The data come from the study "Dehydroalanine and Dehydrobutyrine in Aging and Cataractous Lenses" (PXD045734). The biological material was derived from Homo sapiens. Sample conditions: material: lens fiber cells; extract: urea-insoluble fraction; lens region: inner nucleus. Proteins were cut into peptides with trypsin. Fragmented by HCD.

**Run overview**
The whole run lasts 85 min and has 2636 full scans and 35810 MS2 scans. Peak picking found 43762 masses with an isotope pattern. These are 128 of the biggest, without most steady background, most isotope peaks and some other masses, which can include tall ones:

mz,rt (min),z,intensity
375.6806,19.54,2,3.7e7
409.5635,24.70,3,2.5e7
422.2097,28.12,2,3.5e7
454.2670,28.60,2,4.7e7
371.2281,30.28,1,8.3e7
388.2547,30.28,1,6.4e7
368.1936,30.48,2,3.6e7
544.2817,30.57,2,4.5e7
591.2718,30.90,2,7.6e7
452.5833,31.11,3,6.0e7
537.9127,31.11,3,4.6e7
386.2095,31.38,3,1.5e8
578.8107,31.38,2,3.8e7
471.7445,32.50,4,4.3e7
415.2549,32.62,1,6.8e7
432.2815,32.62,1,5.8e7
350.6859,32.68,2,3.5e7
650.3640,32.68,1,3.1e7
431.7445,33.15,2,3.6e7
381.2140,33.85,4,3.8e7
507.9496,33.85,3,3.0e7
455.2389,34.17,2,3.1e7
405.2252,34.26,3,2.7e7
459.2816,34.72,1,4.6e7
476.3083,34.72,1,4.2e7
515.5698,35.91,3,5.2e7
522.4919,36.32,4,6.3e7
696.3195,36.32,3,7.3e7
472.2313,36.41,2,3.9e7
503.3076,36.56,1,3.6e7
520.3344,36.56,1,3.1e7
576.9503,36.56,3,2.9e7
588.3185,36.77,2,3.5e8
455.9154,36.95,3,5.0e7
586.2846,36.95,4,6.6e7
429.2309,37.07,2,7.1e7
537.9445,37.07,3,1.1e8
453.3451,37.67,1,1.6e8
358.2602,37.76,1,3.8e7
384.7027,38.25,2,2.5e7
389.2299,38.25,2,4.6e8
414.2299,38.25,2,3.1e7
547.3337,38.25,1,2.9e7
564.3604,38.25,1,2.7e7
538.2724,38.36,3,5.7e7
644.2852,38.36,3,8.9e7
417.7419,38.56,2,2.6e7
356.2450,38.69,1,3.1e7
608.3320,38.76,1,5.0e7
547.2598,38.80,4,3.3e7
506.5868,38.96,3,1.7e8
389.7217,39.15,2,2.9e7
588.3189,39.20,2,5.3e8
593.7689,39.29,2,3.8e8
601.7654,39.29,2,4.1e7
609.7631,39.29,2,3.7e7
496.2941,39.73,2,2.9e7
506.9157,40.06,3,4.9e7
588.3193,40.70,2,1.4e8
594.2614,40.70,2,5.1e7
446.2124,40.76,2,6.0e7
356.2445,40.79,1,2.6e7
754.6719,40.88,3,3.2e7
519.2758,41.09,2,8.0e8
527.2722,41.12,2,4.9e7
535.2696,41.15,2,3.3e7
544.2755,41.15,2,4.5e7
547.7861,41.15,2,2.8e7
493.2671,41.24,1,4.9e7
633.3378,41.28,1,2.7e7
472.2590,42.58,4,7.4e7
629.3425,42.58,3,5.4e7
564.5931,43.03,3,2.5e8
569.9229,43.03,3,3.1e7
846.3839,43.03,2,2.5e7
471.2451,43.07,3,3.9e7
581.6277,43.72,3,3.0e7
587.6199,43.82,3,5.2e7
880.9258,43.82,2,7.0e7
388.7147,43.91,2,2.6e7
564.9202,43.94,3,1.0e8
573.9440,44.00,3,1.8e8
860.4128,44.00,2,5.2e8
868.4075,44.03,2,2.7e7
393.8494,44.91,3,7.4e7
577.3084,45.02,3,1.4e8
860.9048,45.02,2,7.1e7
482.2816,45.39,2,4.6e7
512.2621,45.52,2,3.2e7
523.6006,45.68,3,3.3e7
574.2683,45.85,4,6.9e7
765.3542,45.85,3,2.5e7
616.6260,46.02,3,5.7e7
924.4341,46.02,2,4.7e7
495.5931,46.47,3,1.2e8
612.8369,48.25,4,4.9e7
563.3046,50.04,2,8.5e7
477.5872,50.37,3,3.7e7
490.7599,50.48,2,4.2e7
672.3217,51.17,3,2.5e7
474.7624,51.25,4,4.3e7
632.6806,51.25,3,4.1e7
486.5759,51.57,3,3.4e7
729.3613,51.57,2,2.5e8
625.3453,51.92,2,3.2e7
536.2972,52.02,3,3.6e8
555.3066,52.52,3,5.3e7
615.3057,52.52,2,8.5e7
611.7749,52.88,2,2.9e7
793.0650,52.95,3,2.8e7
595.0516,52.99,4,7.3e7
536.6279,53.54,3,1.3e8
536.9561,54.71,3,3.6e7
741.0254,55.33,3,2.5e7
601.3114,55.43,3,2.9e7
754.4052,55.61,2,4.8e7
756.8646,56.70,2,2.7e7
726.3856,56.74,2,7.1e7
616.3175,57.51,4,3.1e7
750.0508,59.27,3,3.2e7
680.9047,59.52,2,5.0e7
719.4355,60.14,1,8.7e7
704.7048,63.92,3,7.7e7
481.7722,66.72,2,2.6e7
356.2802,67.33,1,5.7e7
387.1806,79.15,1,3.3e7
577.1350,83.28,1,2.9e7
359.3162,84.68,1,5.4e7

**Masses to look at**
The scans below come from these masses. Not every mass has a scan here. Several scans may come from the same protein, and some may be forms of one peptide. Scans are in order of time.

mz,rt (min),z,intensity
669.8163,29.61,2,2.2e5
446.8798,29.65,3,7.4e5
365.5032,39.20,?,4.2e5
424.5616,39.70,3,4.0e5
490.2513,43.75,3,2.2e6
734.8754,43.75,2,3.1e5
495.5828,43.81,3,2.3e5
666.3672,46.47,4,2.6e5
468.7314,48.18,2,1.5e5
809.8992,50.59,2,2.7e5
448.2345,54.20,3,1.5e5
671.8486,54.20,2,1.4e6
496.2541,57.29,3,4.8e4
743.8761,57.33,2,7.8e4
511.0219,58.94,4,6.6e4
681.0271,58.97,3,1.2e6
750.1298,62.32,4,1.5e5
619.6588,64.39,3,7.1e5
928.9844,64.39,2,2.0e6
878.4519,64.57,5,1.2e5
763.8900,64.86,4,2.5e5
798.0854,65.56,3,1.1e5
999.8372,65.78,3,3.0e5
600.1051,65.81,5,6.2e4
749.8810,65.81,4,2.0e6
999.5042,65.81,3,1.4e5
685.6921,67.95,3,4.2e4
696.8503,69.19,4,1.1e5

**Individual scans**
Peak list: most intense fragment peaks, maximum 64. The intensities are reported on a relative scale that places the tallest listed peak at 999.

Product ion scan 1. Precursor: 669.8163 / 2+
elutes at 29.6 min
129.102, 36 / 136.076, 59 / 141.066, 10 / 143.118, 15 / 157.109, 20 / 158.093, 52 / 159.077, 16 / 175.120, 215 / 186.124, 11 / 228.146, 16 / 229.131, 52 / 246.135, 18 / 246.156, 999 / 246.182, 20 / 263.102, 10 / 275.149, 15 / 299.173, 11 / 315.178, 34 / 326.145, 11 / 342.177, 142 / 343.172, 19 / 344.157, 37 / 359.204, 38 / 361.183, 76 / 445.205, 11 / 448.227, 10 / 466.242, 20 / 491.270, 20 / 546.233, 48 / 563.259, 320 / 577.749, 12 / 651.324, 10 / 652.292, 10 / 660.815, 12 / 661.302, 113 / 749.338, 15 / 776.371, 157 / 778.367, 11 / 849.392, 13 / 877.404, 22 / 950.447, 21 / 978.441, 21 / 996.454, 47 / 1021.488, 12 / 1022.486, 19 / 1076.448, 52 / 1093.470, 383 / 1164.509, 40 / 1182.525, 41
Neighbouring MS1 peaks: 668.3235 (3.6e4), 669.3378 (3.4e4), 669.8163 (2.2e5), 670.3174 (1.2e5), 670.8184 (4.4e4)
ID: RYQDWGATN(deam)AR, probability 99%
Assigned peaks:
mz,ion
136.076,imm Y
157.109,y1-H2O+
158.093,y1-NH3+
175.120,y1+
228.146,y2-H2O+
229.131,y2-NH3+
246.156,y2+
343.172,y3-H2O+
344.157,y3-NH3+
361.183,y3+
445.205,y4-NH3+
448.227,b3+
546.233,b4-NH3+
563.259,b4+
660.815,prec-H2O++
661.302,prec-NH3++
749.338,b5+
776.371,y7+
877.404,b7+
950.447,a8+
978.441,b8+
1076.448,b9-NH3+
1093.470,b9+
1164.509,b10+
1182.525,y10+

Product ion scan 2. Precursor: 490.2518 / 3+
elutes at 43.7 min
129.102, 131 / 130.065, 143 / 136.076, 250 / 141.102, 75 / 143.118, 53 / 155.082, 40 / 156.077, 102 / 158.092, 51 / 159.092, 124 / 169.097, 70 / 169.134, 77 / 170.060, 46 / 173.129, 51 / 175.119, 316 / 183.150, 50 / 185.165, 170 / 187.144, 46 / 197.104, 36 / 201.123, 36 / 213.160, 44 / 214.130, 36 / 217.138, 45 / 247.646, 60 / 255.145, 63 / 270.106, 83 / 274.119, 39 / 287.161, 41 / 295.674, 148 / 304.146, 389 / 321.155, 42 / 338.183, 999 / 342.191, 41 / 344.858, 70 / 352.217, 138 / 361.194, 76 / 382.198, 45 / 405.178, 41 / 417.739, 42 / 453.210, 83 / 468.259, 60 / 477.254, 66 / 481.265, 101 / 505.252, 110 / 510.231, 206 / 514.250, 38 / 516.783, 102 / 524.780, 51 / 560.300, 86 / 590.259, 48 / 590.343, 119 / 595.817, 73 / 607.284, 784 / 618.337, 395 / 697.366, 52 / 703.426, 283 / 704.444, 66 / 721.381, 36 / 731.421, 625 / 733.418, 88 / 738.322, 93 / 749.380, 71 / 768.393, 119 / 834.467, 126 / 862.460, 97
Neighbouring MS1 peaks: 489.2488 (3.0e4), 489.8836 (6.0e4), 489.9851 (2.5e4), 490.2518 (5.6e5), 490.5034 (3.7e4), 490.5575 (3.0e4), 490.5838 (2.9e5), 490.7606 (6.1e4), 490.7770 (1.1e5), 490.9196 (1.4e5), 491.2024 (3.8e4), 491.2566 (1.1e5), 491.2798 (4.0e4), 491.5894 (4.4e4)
ID: GRQYLLMPGDYR, probability 99%
Assigned peaks:
mz,ion
136.076,imm Y
155.082,internal-PG
158.092,y1-NH3+
175.119,y1+
197.104,b2-NH3+
214.130,b2+
270.106,internal-PGD
304.146,y5++
321.155,y2-NH3+
338.183,y2+
342.191,b3+
453.210,y3+
477.254,a4+
505.252,b4+
510.231,y4+
590.259,y5-NH3+
590.343,a5+
607.284,y5+
618.337,b5+
703.426,a6+
731.421,b6+
738.322,y6+
834.467,a7+
862.460,b7+

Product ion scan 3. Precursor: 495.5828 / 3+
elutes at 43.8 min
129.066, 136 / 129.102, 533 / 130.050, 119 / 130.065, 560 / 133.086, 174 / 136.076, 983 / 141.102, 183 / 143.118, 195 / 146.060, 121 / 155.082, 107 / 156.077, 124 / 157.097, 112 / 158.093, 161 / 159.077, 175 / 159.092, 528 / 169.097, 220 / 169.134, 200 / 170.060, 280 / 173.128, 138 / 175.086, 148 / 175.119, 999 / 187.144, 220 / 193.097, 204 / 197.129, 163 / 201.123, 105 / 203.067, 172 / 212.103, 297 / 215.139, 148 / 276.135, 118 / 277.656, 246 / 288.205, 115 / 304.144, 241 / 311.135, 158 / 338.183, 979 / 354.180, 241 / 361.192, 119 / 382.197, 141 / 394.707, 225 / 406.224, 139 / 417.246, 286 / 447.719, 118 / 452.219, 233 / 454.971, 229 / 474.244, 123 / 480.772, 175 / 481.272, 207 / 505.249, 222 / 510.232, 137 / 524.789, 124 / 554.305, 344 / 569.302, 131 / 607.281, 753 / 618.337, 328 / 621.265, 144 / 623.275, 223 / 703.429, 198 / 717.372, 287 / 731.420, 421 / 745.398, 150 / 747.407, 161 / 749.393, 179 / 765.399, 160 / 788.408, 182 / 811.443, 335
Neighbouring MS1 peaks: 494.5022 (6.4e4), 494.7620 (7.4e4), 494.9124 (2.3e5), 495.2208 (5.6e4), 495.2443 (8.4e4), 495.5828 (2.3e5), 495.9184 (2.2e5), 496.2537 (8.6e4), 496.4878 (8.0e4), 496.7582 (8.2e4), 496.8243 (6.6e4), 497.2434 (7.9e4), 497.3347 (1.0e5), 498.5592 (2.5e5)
Relative to scan 2, the neutral mass is about 15.99 Da heavier. Recurring here: scan 2's b4+, b5+, b6+, y1+, y2+, y4+, y5+ and y5++.
ID: GRQYLLM(ox)PGDYR, probability 99%
Assigned peaks:
mz,ion
136.076,imm Y
158.093,y1-NH3+
175.119,y1+
304.144,y5++
338.183,y2+
505.249,b4+
510.232,y4+
607.281,y5+
618.337,b5+
703.429,a6+
731.420,b6+

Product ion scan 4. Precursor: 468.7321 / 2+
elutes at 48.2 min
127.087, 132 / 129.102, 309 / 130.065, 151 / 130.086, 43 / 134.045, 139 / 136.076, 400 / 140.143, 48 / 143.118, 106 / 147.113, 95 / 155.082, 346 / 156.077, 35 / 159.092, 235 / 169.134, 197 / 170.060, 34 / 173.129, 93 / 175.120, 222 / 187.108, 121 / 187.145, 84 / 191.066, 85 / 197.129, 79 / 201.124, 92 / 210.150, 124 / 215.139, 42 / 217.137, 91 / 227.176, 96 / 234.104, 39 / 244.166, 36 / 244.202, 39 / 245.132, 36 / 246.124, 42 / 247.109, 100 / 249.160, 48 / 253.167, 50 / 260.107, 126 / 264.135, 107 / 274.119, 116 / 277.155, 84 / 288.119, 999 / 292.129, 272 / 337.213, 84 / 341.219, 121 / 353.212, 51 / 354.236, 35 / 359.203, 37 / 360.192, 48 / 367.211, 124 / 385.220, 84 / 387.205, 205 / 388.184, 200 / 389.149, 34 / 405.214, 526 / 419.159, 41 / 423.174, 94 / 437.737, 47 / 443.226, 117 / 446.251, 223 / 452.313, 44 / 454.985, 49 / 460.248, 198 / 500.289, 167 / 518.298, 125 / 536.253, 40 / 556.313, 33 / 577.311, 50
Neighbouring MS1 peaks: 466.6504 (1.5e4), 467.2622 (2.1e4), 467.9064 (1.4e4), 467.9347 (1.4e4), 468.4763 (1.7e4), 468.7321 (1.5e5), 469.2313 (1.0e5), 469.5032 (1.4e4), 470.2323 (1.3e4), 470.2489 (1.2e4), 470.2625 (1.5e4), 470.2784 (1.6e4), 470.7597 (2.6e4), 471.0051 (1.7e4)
ID: QYLLMPGD, probability 99%
Assigned peaks:
mz,ion
127.087,internal-PG-CO
134.045,y1+
136.076,imm Y
155.082,internal-PG
191.066,y2+
217.137,internal-LM-CO
227.176,internal-LL
245.132,internal-LM
249.160,internal-YL-CO
264.135,a2+
274.119,b2-H2O+
277.155,internal-YL
288.119,y3+
292.129,b2+
387.205,b3-H2O+
388.184,b3-NH3+
405.214,b3+
419.159,y4+
500.289,b4-H2O+
518.298,b4+

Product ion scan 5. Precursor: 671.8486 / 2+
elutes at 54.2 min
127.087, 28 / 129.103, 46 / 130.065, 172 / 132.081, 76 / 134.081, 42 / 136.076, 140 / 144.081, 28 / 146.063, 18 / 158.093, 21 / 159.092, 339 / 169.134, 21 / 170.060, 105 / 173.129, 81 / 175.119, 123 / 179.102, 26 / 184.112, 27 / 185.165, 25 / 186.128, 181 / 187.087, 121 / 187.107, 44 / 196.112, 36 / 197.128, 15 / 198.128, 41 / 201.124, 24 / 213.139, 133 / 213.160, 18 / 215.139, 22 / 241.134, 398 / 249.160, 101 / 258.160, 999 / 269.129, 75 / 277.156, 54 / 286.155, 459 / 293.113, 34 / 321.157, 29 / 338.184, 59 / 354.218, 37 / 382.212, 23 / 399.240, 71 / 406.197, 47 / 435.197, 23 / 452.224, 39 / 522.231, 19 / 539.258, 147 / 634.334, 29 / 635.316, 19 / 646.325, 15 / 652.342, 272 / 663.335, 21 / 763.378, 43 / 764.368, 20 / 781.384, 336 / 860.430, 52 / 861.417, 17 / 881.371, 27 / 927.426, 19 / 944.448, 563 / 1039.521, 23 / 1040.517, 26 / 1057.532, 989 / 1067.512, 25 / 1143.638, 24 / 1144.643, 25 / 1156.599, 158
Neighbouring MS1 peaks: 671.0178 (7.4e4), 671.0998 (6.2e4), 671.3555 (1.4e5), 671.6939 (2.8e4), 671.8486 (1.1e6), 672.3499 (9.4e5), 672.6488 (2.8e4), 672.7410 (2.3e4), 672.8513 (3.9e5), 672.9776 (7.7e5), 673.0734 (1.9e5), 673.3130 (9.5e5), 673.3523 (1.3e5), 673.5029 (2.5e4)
ID: WVLYELSNYR, probability 99%
Assigned peaks:
mz,ion
136.076,imm Y
158.093,y1-NH3+
159.092,imm W
173.129,internal-LS-CO
175.119,y1+
185.165,internal-VL-CO
201.124,internal-LS
213.160,internal-VL
249.160,internal-LY-CO
258.160,a2+
277.156,internal-LY
286.155,b2+
293.113,internal-YE
321.157,y2-NH3+
338.184,y2+
399.240,b3+
406.197,internal-LYE
435.197,y3-NH3+
452.224,y3+
522.231,y4-NH3+
539.258,y4+
634.334,y5-H2O+
635.316,y5-NH3+
652.342,y5+
663.335,prec-NH3++
763.378,y6-H2O+
781.384,y6+
927.426,y7-NH3+
944.448,y7+
1039.521,y8-H2O+
1040.517,y8-H2O+ isotope
1057.532,y8+
1156.599,y9+

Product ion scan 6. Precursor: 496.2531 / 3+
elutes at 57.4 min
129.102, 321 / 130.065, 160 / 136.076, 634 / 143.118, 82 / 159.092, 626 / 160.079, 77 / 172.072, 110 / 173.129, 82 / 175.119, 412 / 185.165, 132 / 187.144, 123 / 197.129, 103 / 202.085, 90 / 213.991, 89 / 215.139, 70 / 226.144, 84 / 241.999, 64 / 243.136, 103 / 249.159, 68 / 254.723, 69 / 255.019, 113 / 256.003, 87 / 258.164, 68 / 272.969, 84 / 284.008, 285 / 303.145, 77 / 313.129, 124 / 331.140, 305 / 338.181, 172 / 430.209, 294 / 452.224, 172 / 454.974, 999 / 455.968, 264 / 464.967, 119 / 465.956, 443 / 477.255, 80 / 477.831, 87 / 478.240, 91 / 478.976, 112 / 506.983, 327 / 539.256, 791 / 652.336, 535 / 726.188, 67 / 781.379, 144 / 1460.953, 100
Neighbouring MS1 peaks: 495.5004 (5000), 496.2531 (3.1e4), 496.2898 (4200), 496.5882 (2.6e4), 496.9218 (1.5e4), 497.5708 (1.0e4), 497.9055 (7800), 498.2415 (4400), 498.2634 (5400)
Compared with scan 5, the neutral mass is about 144.05 Da heavier. Recurring here: scan 5's y1+, y2+, y3+, y4+, y5+ and y6+. Shifted by that mass: scan 5's b2+ to 430.209 (b4+ here).
ID: GSWVLYELSNYR, probability 99%
Assigned peaks:
mz,ion
136.076,imm Y
159.092,imm W
175.119,y1+
215.139,internal-EL-CO
243.136,internal-EL
303.145,a3+
313.129,b3-H2O+
331.140,b3+
338.181,y2+
430.209,b4+
452.224,y3+
539.256,y4+
652.336,y5+
781.379,y6+

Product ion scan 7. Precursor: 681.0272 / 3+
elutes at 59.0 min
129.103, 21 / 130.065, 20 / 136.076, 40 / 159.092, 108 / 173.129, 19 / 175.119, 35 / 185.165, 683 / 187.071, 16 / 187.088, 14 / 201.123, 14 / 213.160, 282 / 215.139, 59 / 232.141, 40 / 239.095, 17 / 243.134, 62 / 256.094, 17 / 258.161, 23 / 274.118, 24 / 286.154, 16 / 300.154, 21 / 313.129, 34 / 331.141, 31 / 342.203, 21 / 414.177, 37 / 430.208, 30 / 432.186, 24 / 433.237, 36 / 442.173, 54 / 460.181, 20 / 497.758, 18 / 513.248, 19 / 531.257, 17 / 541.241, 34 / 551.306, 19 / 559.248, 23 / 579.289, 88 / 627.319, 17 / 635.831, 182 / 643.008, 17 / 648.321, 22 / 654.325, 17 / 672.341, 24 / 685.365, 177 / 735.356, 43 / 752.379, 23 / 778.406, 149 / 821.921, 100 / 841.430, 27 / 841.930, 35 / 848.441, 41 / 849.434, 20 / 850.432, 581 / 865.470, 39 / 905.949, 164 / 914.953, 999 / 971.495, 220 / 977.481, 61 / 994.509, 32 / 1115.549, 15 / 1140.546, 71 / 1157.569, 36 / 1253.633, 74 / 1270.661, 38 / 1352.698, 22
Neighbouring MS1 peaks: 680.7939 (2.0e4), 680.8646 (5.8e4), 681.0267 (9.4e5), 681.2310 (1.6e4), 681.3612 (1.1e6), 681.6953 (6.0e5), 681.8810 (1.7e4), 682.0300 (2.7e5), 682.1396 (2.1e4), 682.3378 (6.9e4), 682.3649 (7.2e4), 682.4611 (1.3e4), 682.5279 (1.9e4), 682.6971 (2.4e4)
ID: VLEGSWVLYELSNYRGR, probability 99%
Assigned peaks:
mz,ion
136.076,imm Y
159.092,imm W
173.129,internal-LS-CO
175.119,y1+
185.165,a2+
187.071,internal-EG
201.123,internal-LS
213.160,b2+
215.139,internal-LE-CO
232.141,y2+
243.134,internal-LE
258.161,internal-WV-CO
274.118,internal-SW
286.154,internal-WV
300.154,internal-LEG
313.129,internal-GSW-H2O
331.141,internal-GSW
342.203,b3+
430.208,internal-GSWV
433.237,y7++
460.181,internal-EGSW
497.758,y8++
551.306,y4+
579.289,y9++
627.319,y10-NH3++
635.831,y10++
648.321,y5-NH3+
654.325,b6-H2O+
672.341,b6+
685.365,y11++
735.356,y6-NH3+
752.379,y6+
778.406,y12++
821.921,y13++
841.430,y14-H2O++
841.930,y14-H2O++ isotope
848.441,y7-NH3+
850.432,y14++
865.470,y7+
905.949,y15-H2O++
914.953,y15++
971.495,y16++
977.481,y8-NH3+
994.509,y8+
1140.546,y9-NH3+
1157.569,y9+
1253.633,y10-NH3+
1270.661,y10+
1352.698,y11-NH3+

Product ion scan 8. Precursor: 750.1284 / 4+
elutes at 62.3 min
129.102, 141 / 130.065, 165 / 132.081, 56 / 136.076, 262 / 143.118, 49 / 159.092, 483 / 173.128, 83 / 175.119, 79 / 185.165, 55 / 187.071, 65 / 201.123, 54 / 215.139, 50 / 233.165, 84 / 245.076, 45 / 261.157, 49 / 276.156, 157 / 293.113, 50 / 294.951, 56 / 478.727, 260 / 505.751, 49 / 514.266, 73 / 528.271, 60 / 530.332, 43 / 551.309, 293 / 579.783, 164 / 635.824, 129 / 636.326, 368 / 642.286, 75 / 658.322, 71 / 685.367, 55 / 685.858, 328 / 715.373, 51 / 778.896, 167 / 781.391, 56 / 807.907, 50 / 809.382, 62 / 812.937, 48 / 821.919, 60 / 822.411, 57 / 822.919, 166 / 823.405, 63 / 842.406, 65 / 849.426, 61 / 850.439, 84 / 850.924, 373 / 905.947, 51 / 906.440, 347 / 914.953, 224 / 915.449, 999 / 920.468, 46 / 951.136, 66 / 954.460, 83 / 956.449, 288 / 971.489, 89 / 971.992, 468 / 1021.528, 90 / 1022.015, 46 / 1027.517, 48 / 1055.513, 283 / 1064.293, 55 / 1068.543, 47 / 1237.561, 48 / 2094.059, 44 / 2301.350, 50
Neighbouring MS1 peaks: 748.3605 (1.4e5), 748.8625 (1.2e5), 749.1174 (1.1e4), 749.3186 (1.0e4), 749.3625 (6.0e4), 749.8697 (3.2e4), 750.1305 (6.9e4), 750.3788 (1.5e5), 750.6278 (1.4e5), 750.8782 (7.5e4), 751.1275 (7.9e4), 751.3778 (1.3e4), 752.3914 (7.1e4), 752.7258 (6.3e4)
ID: FN(deam)EIHSLNVLEGSWVLYELSN(deam)YRGR, probability 95%
Assigned peaks:
mz,ion
136.076,imm Y
159.092,imm W
173.128,internal-SL-CO
175.119,y1+
187.071,internal-EG
201.123,internal-SL
245.076,internal-N(deam)E
276.156,y4++
293.113,internal-YE
478.727,b8++
528.271,b9++
551.309,y4+
579.783,y9++
636.326,y10++
642.286,b5+
685.858,y11++
778.896,y12++
822.411,y13++
842.406,b7+
849.426,y7-NH3+
850.924,y14++
906.440,y15-H2O++
915.449,y15++
920.468,b16++
956.449,b8+
971.992,y16++
1021.528,y17++
1027.517,a9+
1055.513,b9+

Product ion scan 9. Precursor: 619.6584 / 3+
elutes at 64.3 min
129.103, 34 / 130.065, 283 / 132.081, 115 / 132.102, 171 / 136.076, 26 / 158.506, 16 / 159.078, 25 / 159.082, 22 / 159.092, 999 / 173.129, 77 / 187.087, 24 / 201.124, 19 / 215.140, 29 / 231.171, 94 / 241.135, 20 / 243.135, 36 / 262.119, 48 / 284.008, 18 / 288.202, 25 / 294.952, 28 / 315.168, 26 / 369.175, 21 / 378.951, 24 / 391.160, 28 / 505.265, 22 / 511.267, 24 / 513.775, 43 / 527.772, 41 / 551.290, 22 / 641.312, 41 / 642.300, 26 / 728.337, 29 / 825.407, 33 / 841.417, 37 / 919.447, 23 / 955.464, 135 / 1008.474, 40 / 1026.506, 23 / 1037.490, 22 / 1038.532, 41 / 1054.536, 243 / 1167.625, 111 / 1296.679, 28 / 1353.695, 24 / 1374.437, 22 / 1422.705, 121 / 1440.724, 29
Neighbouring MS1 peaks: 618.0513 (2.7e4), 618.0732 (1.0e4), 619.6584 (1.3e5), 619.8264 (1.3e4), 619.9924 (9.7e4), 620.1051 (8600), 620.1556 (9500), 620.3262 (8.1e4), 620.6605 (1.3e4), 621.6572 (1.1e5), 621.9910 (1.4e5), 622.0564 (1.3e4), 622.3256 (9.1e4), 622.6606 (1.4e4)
ID: FNEIHSLNVLEGSWVL, probability 99%
Assigned peaks:
mz,ion
132.102,y1+
159.092,imm W
173.129,internal-SL-CO
201.124,internal-SL
215.140,internal-EI-CO
231.171,y2+
243.135,internal-EI
262.119,b2+
315.168,internal-SLN
391.160,b3+
527.772,b9++
641.312,b5+
728.337,b6+
841.417,b7+
955.464,b8+
1037.490,b9-NH3+
1054.536,b9+
1167.625,b10+
1296.679,b11+
1353.695,b12+
1422.705,b13-H2O+
1440.724,b13+

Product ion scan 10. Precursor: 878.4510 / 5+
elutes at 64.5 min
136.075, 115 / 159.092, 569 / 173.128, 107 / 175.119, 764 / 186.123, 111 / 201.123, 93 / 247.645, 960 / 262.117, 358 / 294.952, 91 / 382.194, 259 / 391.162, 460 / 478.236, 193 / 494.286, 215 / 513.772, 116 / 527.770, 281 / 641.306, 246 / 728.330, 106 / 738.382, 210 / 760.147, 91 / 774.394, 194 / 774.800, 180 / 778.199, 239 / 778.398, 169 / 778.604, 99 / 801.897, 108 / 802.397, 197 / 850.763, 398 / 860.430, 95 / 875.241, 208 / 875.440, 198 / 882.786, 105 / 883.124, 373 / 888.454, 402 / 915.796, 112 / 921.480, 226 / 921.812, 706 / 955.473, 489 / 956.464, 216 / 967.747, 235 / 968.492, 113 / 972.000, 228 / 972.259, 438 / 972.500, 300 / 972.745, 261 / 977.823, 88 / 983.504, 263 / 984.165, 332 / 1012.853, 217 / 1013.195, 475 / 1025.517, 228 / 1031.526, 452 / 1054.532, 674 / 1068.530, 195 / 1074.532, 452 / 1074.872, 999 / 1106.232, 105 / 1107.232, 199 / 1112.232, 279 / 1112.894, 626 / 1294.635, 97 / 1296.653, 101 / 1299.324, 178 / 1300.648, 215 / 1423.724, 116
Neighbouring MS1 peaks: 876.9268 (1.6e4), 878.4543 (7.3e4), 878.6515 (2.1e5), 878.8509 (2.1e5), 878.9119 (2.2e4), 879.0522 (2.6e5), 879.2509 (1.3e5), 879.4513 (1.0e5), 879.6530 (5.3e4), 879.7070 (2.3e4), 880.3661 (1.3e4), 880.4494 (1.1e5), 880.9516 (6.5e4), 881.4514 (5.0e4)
Against scan 9, this peptide measures about 2531.27 Da heavier. Recurring here: that scan's b2+, b3+, b5+, b6+, b8+, b9+, b9++ and b11+.
ID: FNEIHSLNVLEGSWVLYELSNYRGRQYLLMPGDYRR, probability 90%
Assigned peaks:
mz,ion
136.075,imm Y
159.092,imm W
173.128,internal-SL-CO
175.119,y1+
201.123,internal-SL
247.645,y3++
262.117,b2+
382.194,y6++
391.162,b3+
478.236,b8++
494.286,y3+
527.770,b9++
641.306,b5+
728.330,b6+
850.763,y20+++
888.454,y21+++
921.480,y22+++
921.812,y22+++ isotope
955.473,b8+
972.500,y15++
983.504,y23+++
1031.526,y25+++
1054.532,b9+
1074.532,y26+++
1074.872,y26+++ isotope
1112.232,y27+++
1296.653,b11+

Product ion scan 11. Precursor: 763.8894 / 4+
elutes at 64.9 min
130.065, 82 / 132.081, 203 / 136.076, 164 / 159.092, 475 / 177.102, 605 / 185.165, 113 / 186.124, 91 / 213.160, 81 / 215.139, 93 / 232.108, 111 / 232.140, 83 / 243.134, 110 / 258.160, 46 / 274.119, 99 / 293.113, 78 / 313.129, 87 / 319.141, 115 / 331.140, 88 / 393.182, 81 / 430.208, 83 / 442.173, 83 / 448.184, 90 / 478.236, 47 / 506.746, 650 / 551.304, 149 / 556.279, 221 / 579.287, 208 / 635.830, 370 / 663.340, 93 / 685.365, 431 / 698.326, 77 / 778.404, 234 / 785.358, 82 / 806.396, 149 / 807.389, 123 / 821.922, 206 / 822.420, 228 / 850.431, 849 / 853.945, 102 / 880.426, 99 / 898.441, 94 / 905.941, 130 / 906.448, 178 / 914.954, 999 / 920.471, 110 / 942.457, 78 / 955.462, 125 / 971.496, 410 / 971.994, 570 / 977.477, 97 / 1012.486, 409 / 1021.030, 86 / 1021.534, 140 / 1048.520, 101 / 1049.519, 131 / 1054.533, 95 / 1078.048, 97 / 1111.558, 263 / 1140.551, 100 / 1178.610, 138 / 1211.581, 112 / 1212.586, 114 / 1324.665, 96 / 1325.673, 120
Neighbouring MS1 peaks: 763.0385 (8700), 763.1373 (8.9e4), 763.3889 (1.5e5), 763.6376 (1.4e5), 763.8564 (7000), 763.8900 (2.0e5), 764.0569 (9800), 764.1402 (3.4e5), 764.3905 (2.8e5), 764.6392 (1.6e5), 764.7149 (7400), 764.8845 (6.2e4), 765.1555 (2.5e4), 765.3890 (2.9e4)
Compared with scan 7, this peptide measures about 1011.47 Da heavier. Shared peaks include that scan's y9++, y10++, y11++, y12++, y13++, y14++, y15++ and y16++.
ID: (cam)-FNEIHSLNVLEGSWVLYELSNYRGR, probability 65%
Assigned peaks:
mz,ion
136.076,imm Y
159.092,imm W
177.102,a1+
185.165,internal-VL-CO
213.160,internal-VL
215.139,internal-EI-CO
232.140,y2+
243.134,internal-EI
274.119,internal-SW
293.113,internal-YE
313.129,internal-GSW-H2O
319.141,b2+
331.140,internal-GSW
393.182,b6++
430.208,internal-GSWV
448.184,b3+
506.746,b8++
551.304,y4+
556.279,b9++
579.287,y9++
635.830,y10++
685.365,y11++
698.326,b5+
778.404,y12++
785.358,b6+
821.922,y13++
822.420,y13++ isotope
850.431,y14++
880.426,b7-H2O+
898.441,b7+
905.941,y15-H2O++
906.448,y15-H2O++ isotope
914.954,y15++
971.496,y16++
971.994,y16++ isotope
977.477,y8-NH3+
1012.486,b8+
1021.030,y17++
1021.534,y17++ isotope
1078.048,y18++
1111.558,b9+
1140.551,y9-NH3+

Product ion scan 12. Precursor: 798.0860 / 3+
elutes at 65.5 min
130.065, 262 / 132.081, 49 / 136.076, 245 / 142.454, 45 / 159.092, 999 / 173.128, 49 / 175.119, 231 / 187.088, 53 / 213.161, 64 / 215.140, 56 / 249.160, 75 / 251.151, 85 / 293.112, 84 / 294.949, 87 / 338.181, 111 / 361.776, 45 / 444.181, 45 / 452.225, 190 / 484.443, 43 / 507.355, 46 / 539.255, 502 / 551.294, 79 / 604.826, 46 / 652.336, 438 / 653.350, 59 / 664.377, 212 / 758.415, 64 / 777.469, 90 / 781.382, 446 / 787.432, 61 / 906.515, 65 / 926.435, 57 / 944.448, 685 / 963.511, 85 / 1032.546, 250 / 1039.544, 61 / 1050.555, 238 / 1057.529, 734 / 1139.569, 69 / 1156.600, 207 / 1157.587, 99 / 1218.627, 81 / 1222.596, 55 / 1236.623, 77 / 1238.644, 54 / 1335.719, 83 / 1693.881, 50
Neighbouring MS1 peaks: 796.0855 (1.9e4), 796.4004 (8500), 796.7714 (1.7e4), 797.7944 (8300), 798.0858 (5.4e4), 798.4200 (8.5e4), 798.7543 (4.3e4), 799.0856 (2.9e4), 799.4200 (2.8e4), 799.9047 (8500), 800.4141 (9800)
Relative to scan 6, this peptide measures about 905.50 Da heavier. Recurring here: scan 6's y1+, y3+, y4+, y5+ and y6+. Shifted by that mass: that scan's b3+ to 1236.623 (b11+ here), b4+ to 1335.719 (b12+ here).
ID: IHSLNVLEGSWVLYELSNYR, probability 99%
Assigned peaks:
mz,ion
136.076,imm Y
159.092,imm W
175.119,y1+
213.161,internal-VL
251.151,b2+
293.112,internal-YE
338.181,b3+
452.225,y3+
539.255,y4+
652.336,y5+
664.377,b6+
777.469,b7+
781.382,y6+
926.435,y7-H2O+
944.448,y7+
1032.546,b10-H2O+
1050.555,b10+
1057.529,y8+
1139.569,y9-NH3+
1156.600,y9+
1218.627,b11-H2O+
1236.623,b11+
1335.719,b12+

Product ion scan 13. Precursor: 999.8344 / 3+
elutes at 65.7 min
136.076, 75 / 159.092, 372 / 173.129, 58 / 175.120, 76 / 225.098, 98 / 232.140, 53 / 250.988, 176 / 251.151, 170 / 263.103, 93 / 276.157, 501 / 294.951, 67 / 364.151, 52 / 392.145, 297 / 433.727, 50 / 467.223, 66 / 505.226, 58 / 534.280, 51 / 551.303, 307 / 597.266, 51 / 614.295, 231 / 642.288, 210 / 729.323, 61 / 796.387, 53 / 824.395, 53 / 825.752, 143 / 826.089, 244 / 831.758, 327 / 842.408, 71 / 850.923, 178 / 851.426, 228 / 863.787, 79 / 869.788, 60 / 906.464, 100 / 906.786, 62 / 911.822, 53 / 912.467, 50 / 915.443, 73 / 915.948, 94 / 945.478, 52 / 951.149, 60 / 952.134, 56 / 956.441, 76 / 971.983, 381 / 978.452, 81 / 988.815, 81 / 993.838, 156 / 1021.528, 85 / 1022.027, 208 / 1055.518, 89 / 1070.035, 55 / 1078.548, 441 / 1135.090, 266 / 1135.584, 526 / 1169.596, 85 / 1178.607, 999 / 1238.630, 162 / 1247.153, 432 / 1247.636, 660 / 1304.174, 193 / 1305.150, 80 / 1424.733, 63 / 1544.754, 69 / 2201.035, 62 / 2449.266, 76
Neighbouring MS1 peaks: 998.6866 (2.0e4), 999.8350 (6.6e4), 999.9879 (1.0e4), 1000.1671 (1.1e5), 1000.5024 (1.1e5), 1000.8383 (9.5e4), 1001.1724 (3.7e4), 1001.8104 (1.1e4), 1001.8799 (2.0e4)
Same neutral mass as scan 8, at another charge, but 3 min later. Shared peaks include that scan's b9+, y1+, y4+, y4++, y14++, y15++, y16++ and y17++.
ID: FN(deam)EIHSLNVLEGSWVLYELSN(deam)YRGR, probability 98%
Assigned peaks:
mz,ion
136.076,imm Y
159.092,imm W
175.120,y1+
225.098,internal-HS
232.140,y2+
251.151,internal-IH
263.103,b2+
276.157,y4++
364.151,a3+
392.145,b3+
433.727,y7++
467.223,internal-EIHS
505.226,b4+
534.280,y4-NH3+
551.303,y4+
614.295,a5+
642.288,b5+
729.323,b6+
824.395,b7-H2O+
842.408,b7+
850.923,y14++
851.426,y14++ isotope
912.467,y23+++
915.443,y15++
915.948,y15++ isotope
956.441,b8+
971.983,y16++
978.452,y8-NH3+
993.838,prec-H2O+++
1021.528,y17++
1055.518,b9+
1070.035,y18-NH3++
1078.548,y18++
1135.090,y19++
1135.584,y19++ isotope
1169.596,y20-H2O++
1178.607,y20++
1238.630,y21-NH3++
1247.153,y21++

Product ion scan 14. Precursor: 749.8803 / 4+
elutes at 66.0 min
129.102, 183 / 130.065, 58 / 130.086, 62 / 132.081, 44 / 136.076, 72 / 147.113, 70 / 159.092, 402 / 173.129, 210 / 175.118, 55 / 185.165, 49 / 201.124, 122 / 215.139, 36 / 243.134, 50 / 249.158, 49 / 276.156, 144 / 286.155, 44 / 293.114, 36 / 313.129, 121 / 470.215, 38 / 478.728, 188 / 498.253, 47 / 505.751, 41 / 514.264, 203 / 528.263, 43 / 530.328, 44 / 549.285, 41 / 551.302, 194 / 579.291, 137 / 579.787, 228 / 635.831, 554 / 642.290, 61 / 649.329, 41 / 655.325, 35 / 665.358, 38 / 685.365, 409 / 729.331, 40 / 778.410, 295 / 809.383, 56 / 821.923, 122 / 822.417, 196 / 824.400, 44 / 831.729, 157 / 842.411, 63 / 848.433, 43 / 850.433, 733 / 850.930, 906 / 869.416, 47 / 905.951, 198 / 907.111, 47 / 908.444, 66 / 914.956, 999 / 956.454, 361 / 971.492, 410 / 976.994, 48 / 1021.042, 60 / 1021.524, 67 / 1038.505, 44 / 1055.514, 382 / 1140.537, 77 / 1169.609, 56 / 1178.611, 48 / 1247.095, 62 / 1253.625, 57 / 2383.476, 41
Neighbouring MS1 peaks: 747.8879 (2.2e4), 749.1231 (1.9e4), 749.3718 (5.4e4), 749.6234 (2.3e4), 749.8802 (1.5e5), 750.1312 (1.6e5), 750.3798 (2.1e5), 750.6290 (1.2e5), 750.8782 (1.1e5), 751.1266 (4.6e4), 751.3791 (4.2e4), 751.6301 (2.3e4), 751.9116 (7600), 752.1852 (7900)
Compared with scan 13, the neutral mass is about 0.99 Da lighter. Shared peaks include that scan's b5+, b6+, b7+, b8+, b9+, y1+, y4+ and y4++. Shifted by that mass, divided by the ion's charge: scan 13's y14++ to 850.433, y15++ to 914.956, y16++ to 971.492, y17++ to 1021.042.
ID: FN(deam)EIHSLNVLEGSWVLYELSNYRGR, probability 95%
Assigned peaks:
mz,ion
130.086,y3+++
136.076,imm Y
159.092,imm W
173.129,internal-SL-CO
175.118,y1+
201.124,internal-SL
215.139,internal-EI-CO
243.134,internal-EI
276.156,y4++
286.155,internal-WV
293.114,internal-YE
313.129,b5-NH3++
470.215,b8-NH3++
478.728,b8++
528.263,b9++
551.302,y4+
579.291,y9++
635.831,y10++
642.290,b5+
649.329,b11++
665.358,y5+
685.365,y11++
729.331,b6+
778.410,y12++
821.923,y13++
824.400,b7-H2O+
842.411,b7+
848.433,y7-NH3+
850.433,y14++
850.930,y14++ isotope
905.951,y15-H2O++
914.956,y15++
956.454,b8+
971.492,y16++
1021.042,y17++
1038.505,b9-NH3+
1055.514,b9+
1140.537,y9-NH3+
1169.609,y20-NH3++
1253.625,y10-NH3+

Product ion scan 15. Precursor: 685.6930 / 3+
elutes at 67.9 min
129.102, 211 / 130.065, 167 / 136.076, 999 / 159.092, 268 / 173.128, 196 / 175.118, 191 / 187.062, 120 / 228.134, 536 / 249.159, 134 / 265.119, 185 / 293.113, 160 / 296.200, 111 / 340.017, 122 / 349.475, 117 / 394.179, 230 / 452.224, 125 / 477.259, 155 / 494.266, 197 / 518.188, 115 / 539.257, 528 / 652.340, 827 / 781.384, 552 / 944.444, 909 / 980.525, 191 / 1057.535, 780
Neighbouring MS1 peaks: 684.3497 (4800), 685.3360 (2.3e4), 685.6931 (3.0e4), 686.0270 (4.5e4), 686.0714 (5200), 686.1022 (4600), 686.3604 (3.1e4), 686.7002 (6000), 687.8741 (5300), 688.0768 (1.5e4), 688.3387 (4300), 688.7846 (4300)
Against scan 12, this peptide measures about 337.18 Da lighter. Shared peaks include that scan's y1+, y3+, y4+, y5+, y6+, y7+ and y8+.
ID: LNVLEGSWVLYELSNYR, probability 99%
Assigned peaks:
mz,ion
136.076,imm Y
159.092,imm W
175.118,y1+
228.134,b2+
265.119,internal-YE-CO
293.113,internal-YE
452.224,y3+
539.257,y4+
652.340,y5+
781.384,y6+
944.444,y7+
980.525,b9-H2O+
1057.535,y8+

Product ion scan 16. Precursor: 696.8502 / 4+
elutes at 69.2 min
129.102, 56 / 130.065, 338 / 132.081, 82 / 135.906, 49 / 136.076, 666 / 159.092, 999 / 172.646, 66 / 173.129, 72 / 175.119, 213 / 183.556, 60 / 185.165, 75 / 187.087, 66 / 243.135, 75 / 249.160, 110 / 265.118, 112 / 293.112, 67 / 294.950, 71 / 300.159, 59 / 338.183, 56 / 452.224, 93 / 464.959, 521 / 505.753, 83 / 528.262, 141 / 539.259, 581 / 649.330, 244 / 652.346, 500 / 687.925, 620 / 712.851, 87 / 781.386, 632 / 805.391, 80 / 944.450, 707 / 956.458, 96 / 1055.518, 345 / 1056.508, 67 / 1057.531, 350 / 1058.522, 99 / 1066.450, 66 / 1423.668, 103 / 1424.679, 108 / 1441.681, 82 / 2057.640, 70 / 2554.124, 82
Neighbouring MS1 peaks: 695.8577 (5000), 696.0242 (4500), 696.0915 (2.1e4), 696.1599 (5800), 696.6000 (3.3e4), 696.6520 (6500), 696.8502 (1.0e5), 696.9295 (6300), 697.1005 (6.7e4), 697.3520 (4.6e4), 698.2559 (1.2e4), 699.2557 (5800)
ID: FN(deam)EIHSLNVLEGSWVLYELSNYR with an M+1 precursor, probability 60%; alternatively FNEIHSLN(deam)VLEGSWVLYELSNYR with an M+1 precursor, probability 30%
Assigned peaks under the best match:
mz,ion
136.076,imm Y
159.092,imm W
175.119,y1+
243.135,internal-EI
265.118,internal-YE-CO
293.112,internal-YE
300.159,internal-LEG
338.183,y2+
452.224,y3+
528.262,b9++
539.259,y4+
649.330,b11++
652.346,y5+
781.386,y6+
805.391,b14-H2O++
944.450,y7+
956.458,b8+
1055.518,b9+
1057.531,y8+
1424.679,b13-NH3+

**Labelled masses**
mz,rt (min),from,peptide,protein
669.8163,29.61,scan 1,RYQDWGATN(deam)AR,CRYGD
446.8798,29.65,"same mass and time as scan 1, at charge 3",RYQDWGATN(deam)AR,CRYGD
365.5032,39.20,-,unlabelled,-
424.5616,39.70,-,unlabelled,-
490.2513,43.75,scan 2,GRQYLLMPGDYR,CRYGD
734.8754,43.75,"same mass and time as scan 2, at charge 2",GRQYLLMPGDYR,CRYGD
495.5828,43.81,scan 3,GRQYLLM(ox)PGDYR,CRYGD
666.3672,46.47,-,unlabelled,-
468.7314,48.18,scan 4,QYLLMPGD,CRYGD
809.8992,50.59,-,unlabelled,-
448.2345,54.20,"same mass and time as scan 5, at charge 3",WVLYELSNYR,CRYGD
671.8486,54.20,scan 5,WVLYELSNYR,CRYGD
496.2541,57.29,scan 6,GSWVLYELSNYR,CRYGD
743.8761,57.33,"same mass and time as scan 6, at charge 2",GSWVLYELSNYR,CRYGD
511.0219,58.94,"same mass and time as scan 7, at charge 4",VLEGSWVLYELSNYRGR,CRYGD
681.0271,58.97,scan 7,VLEGSWVLYELSNYRGR,CRYGD
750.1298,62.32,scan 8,FN(deam)EIHSLNVLEGSWVLYELSN(deam)YRGR,CRYGD
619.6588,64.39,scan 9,FNEIHSLNVLEGSWVL,CRYGD
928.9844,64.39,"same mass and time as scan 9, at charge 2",FNEIHSLNVLEGSWVL,CRYGD
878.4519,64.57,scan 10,FNEIHSLNVLEGSWVLYELSNYRGRQYLLMPGDYRR,CRYGD
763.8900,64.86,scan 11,(cam)-FNEIHSLNVLEGSWVLYELSNYRGR (uncertain),"CRYGD, if the peptide is right"
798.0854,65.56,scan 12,IHSLNVLEGSWVLYELSNYR,CRYGD
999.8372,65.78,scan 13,FN(deam)EIHSLNVLEGSWVLYELSN(deam)YRGR,CRYGD
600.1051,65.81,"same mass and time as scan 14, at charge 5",FN(deam)EIHSLNVLEGSWVLYELSNYRGR,CRYGD
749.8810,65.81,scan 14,FN(deam)EIHSLNVLEGSWVLYELSNYRGR,CRYGD
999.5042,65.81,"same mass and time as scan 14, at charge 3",FN(deam)EIHSLNVLEGSWVLYELSNYRGR,CRYGD
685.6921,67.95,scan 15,LNVLEGSWVLYELSNYR,CRYGD
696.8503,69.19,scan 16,FN(deam)EIHSLNVLEGSWVLYELSNYR with an M+1 precursor (uncertain),CRYGD

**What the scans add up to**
- Scans 1, 2, 3, 4, 5, 6, 7, 8, 9, 10, 12, 13, 14, 15 and 16: 12 peptides of Gamma-crystallin D (CRYGD, P07320). These scans cover residues 118-163 of its 174 residues. Scan 11 may belong here too.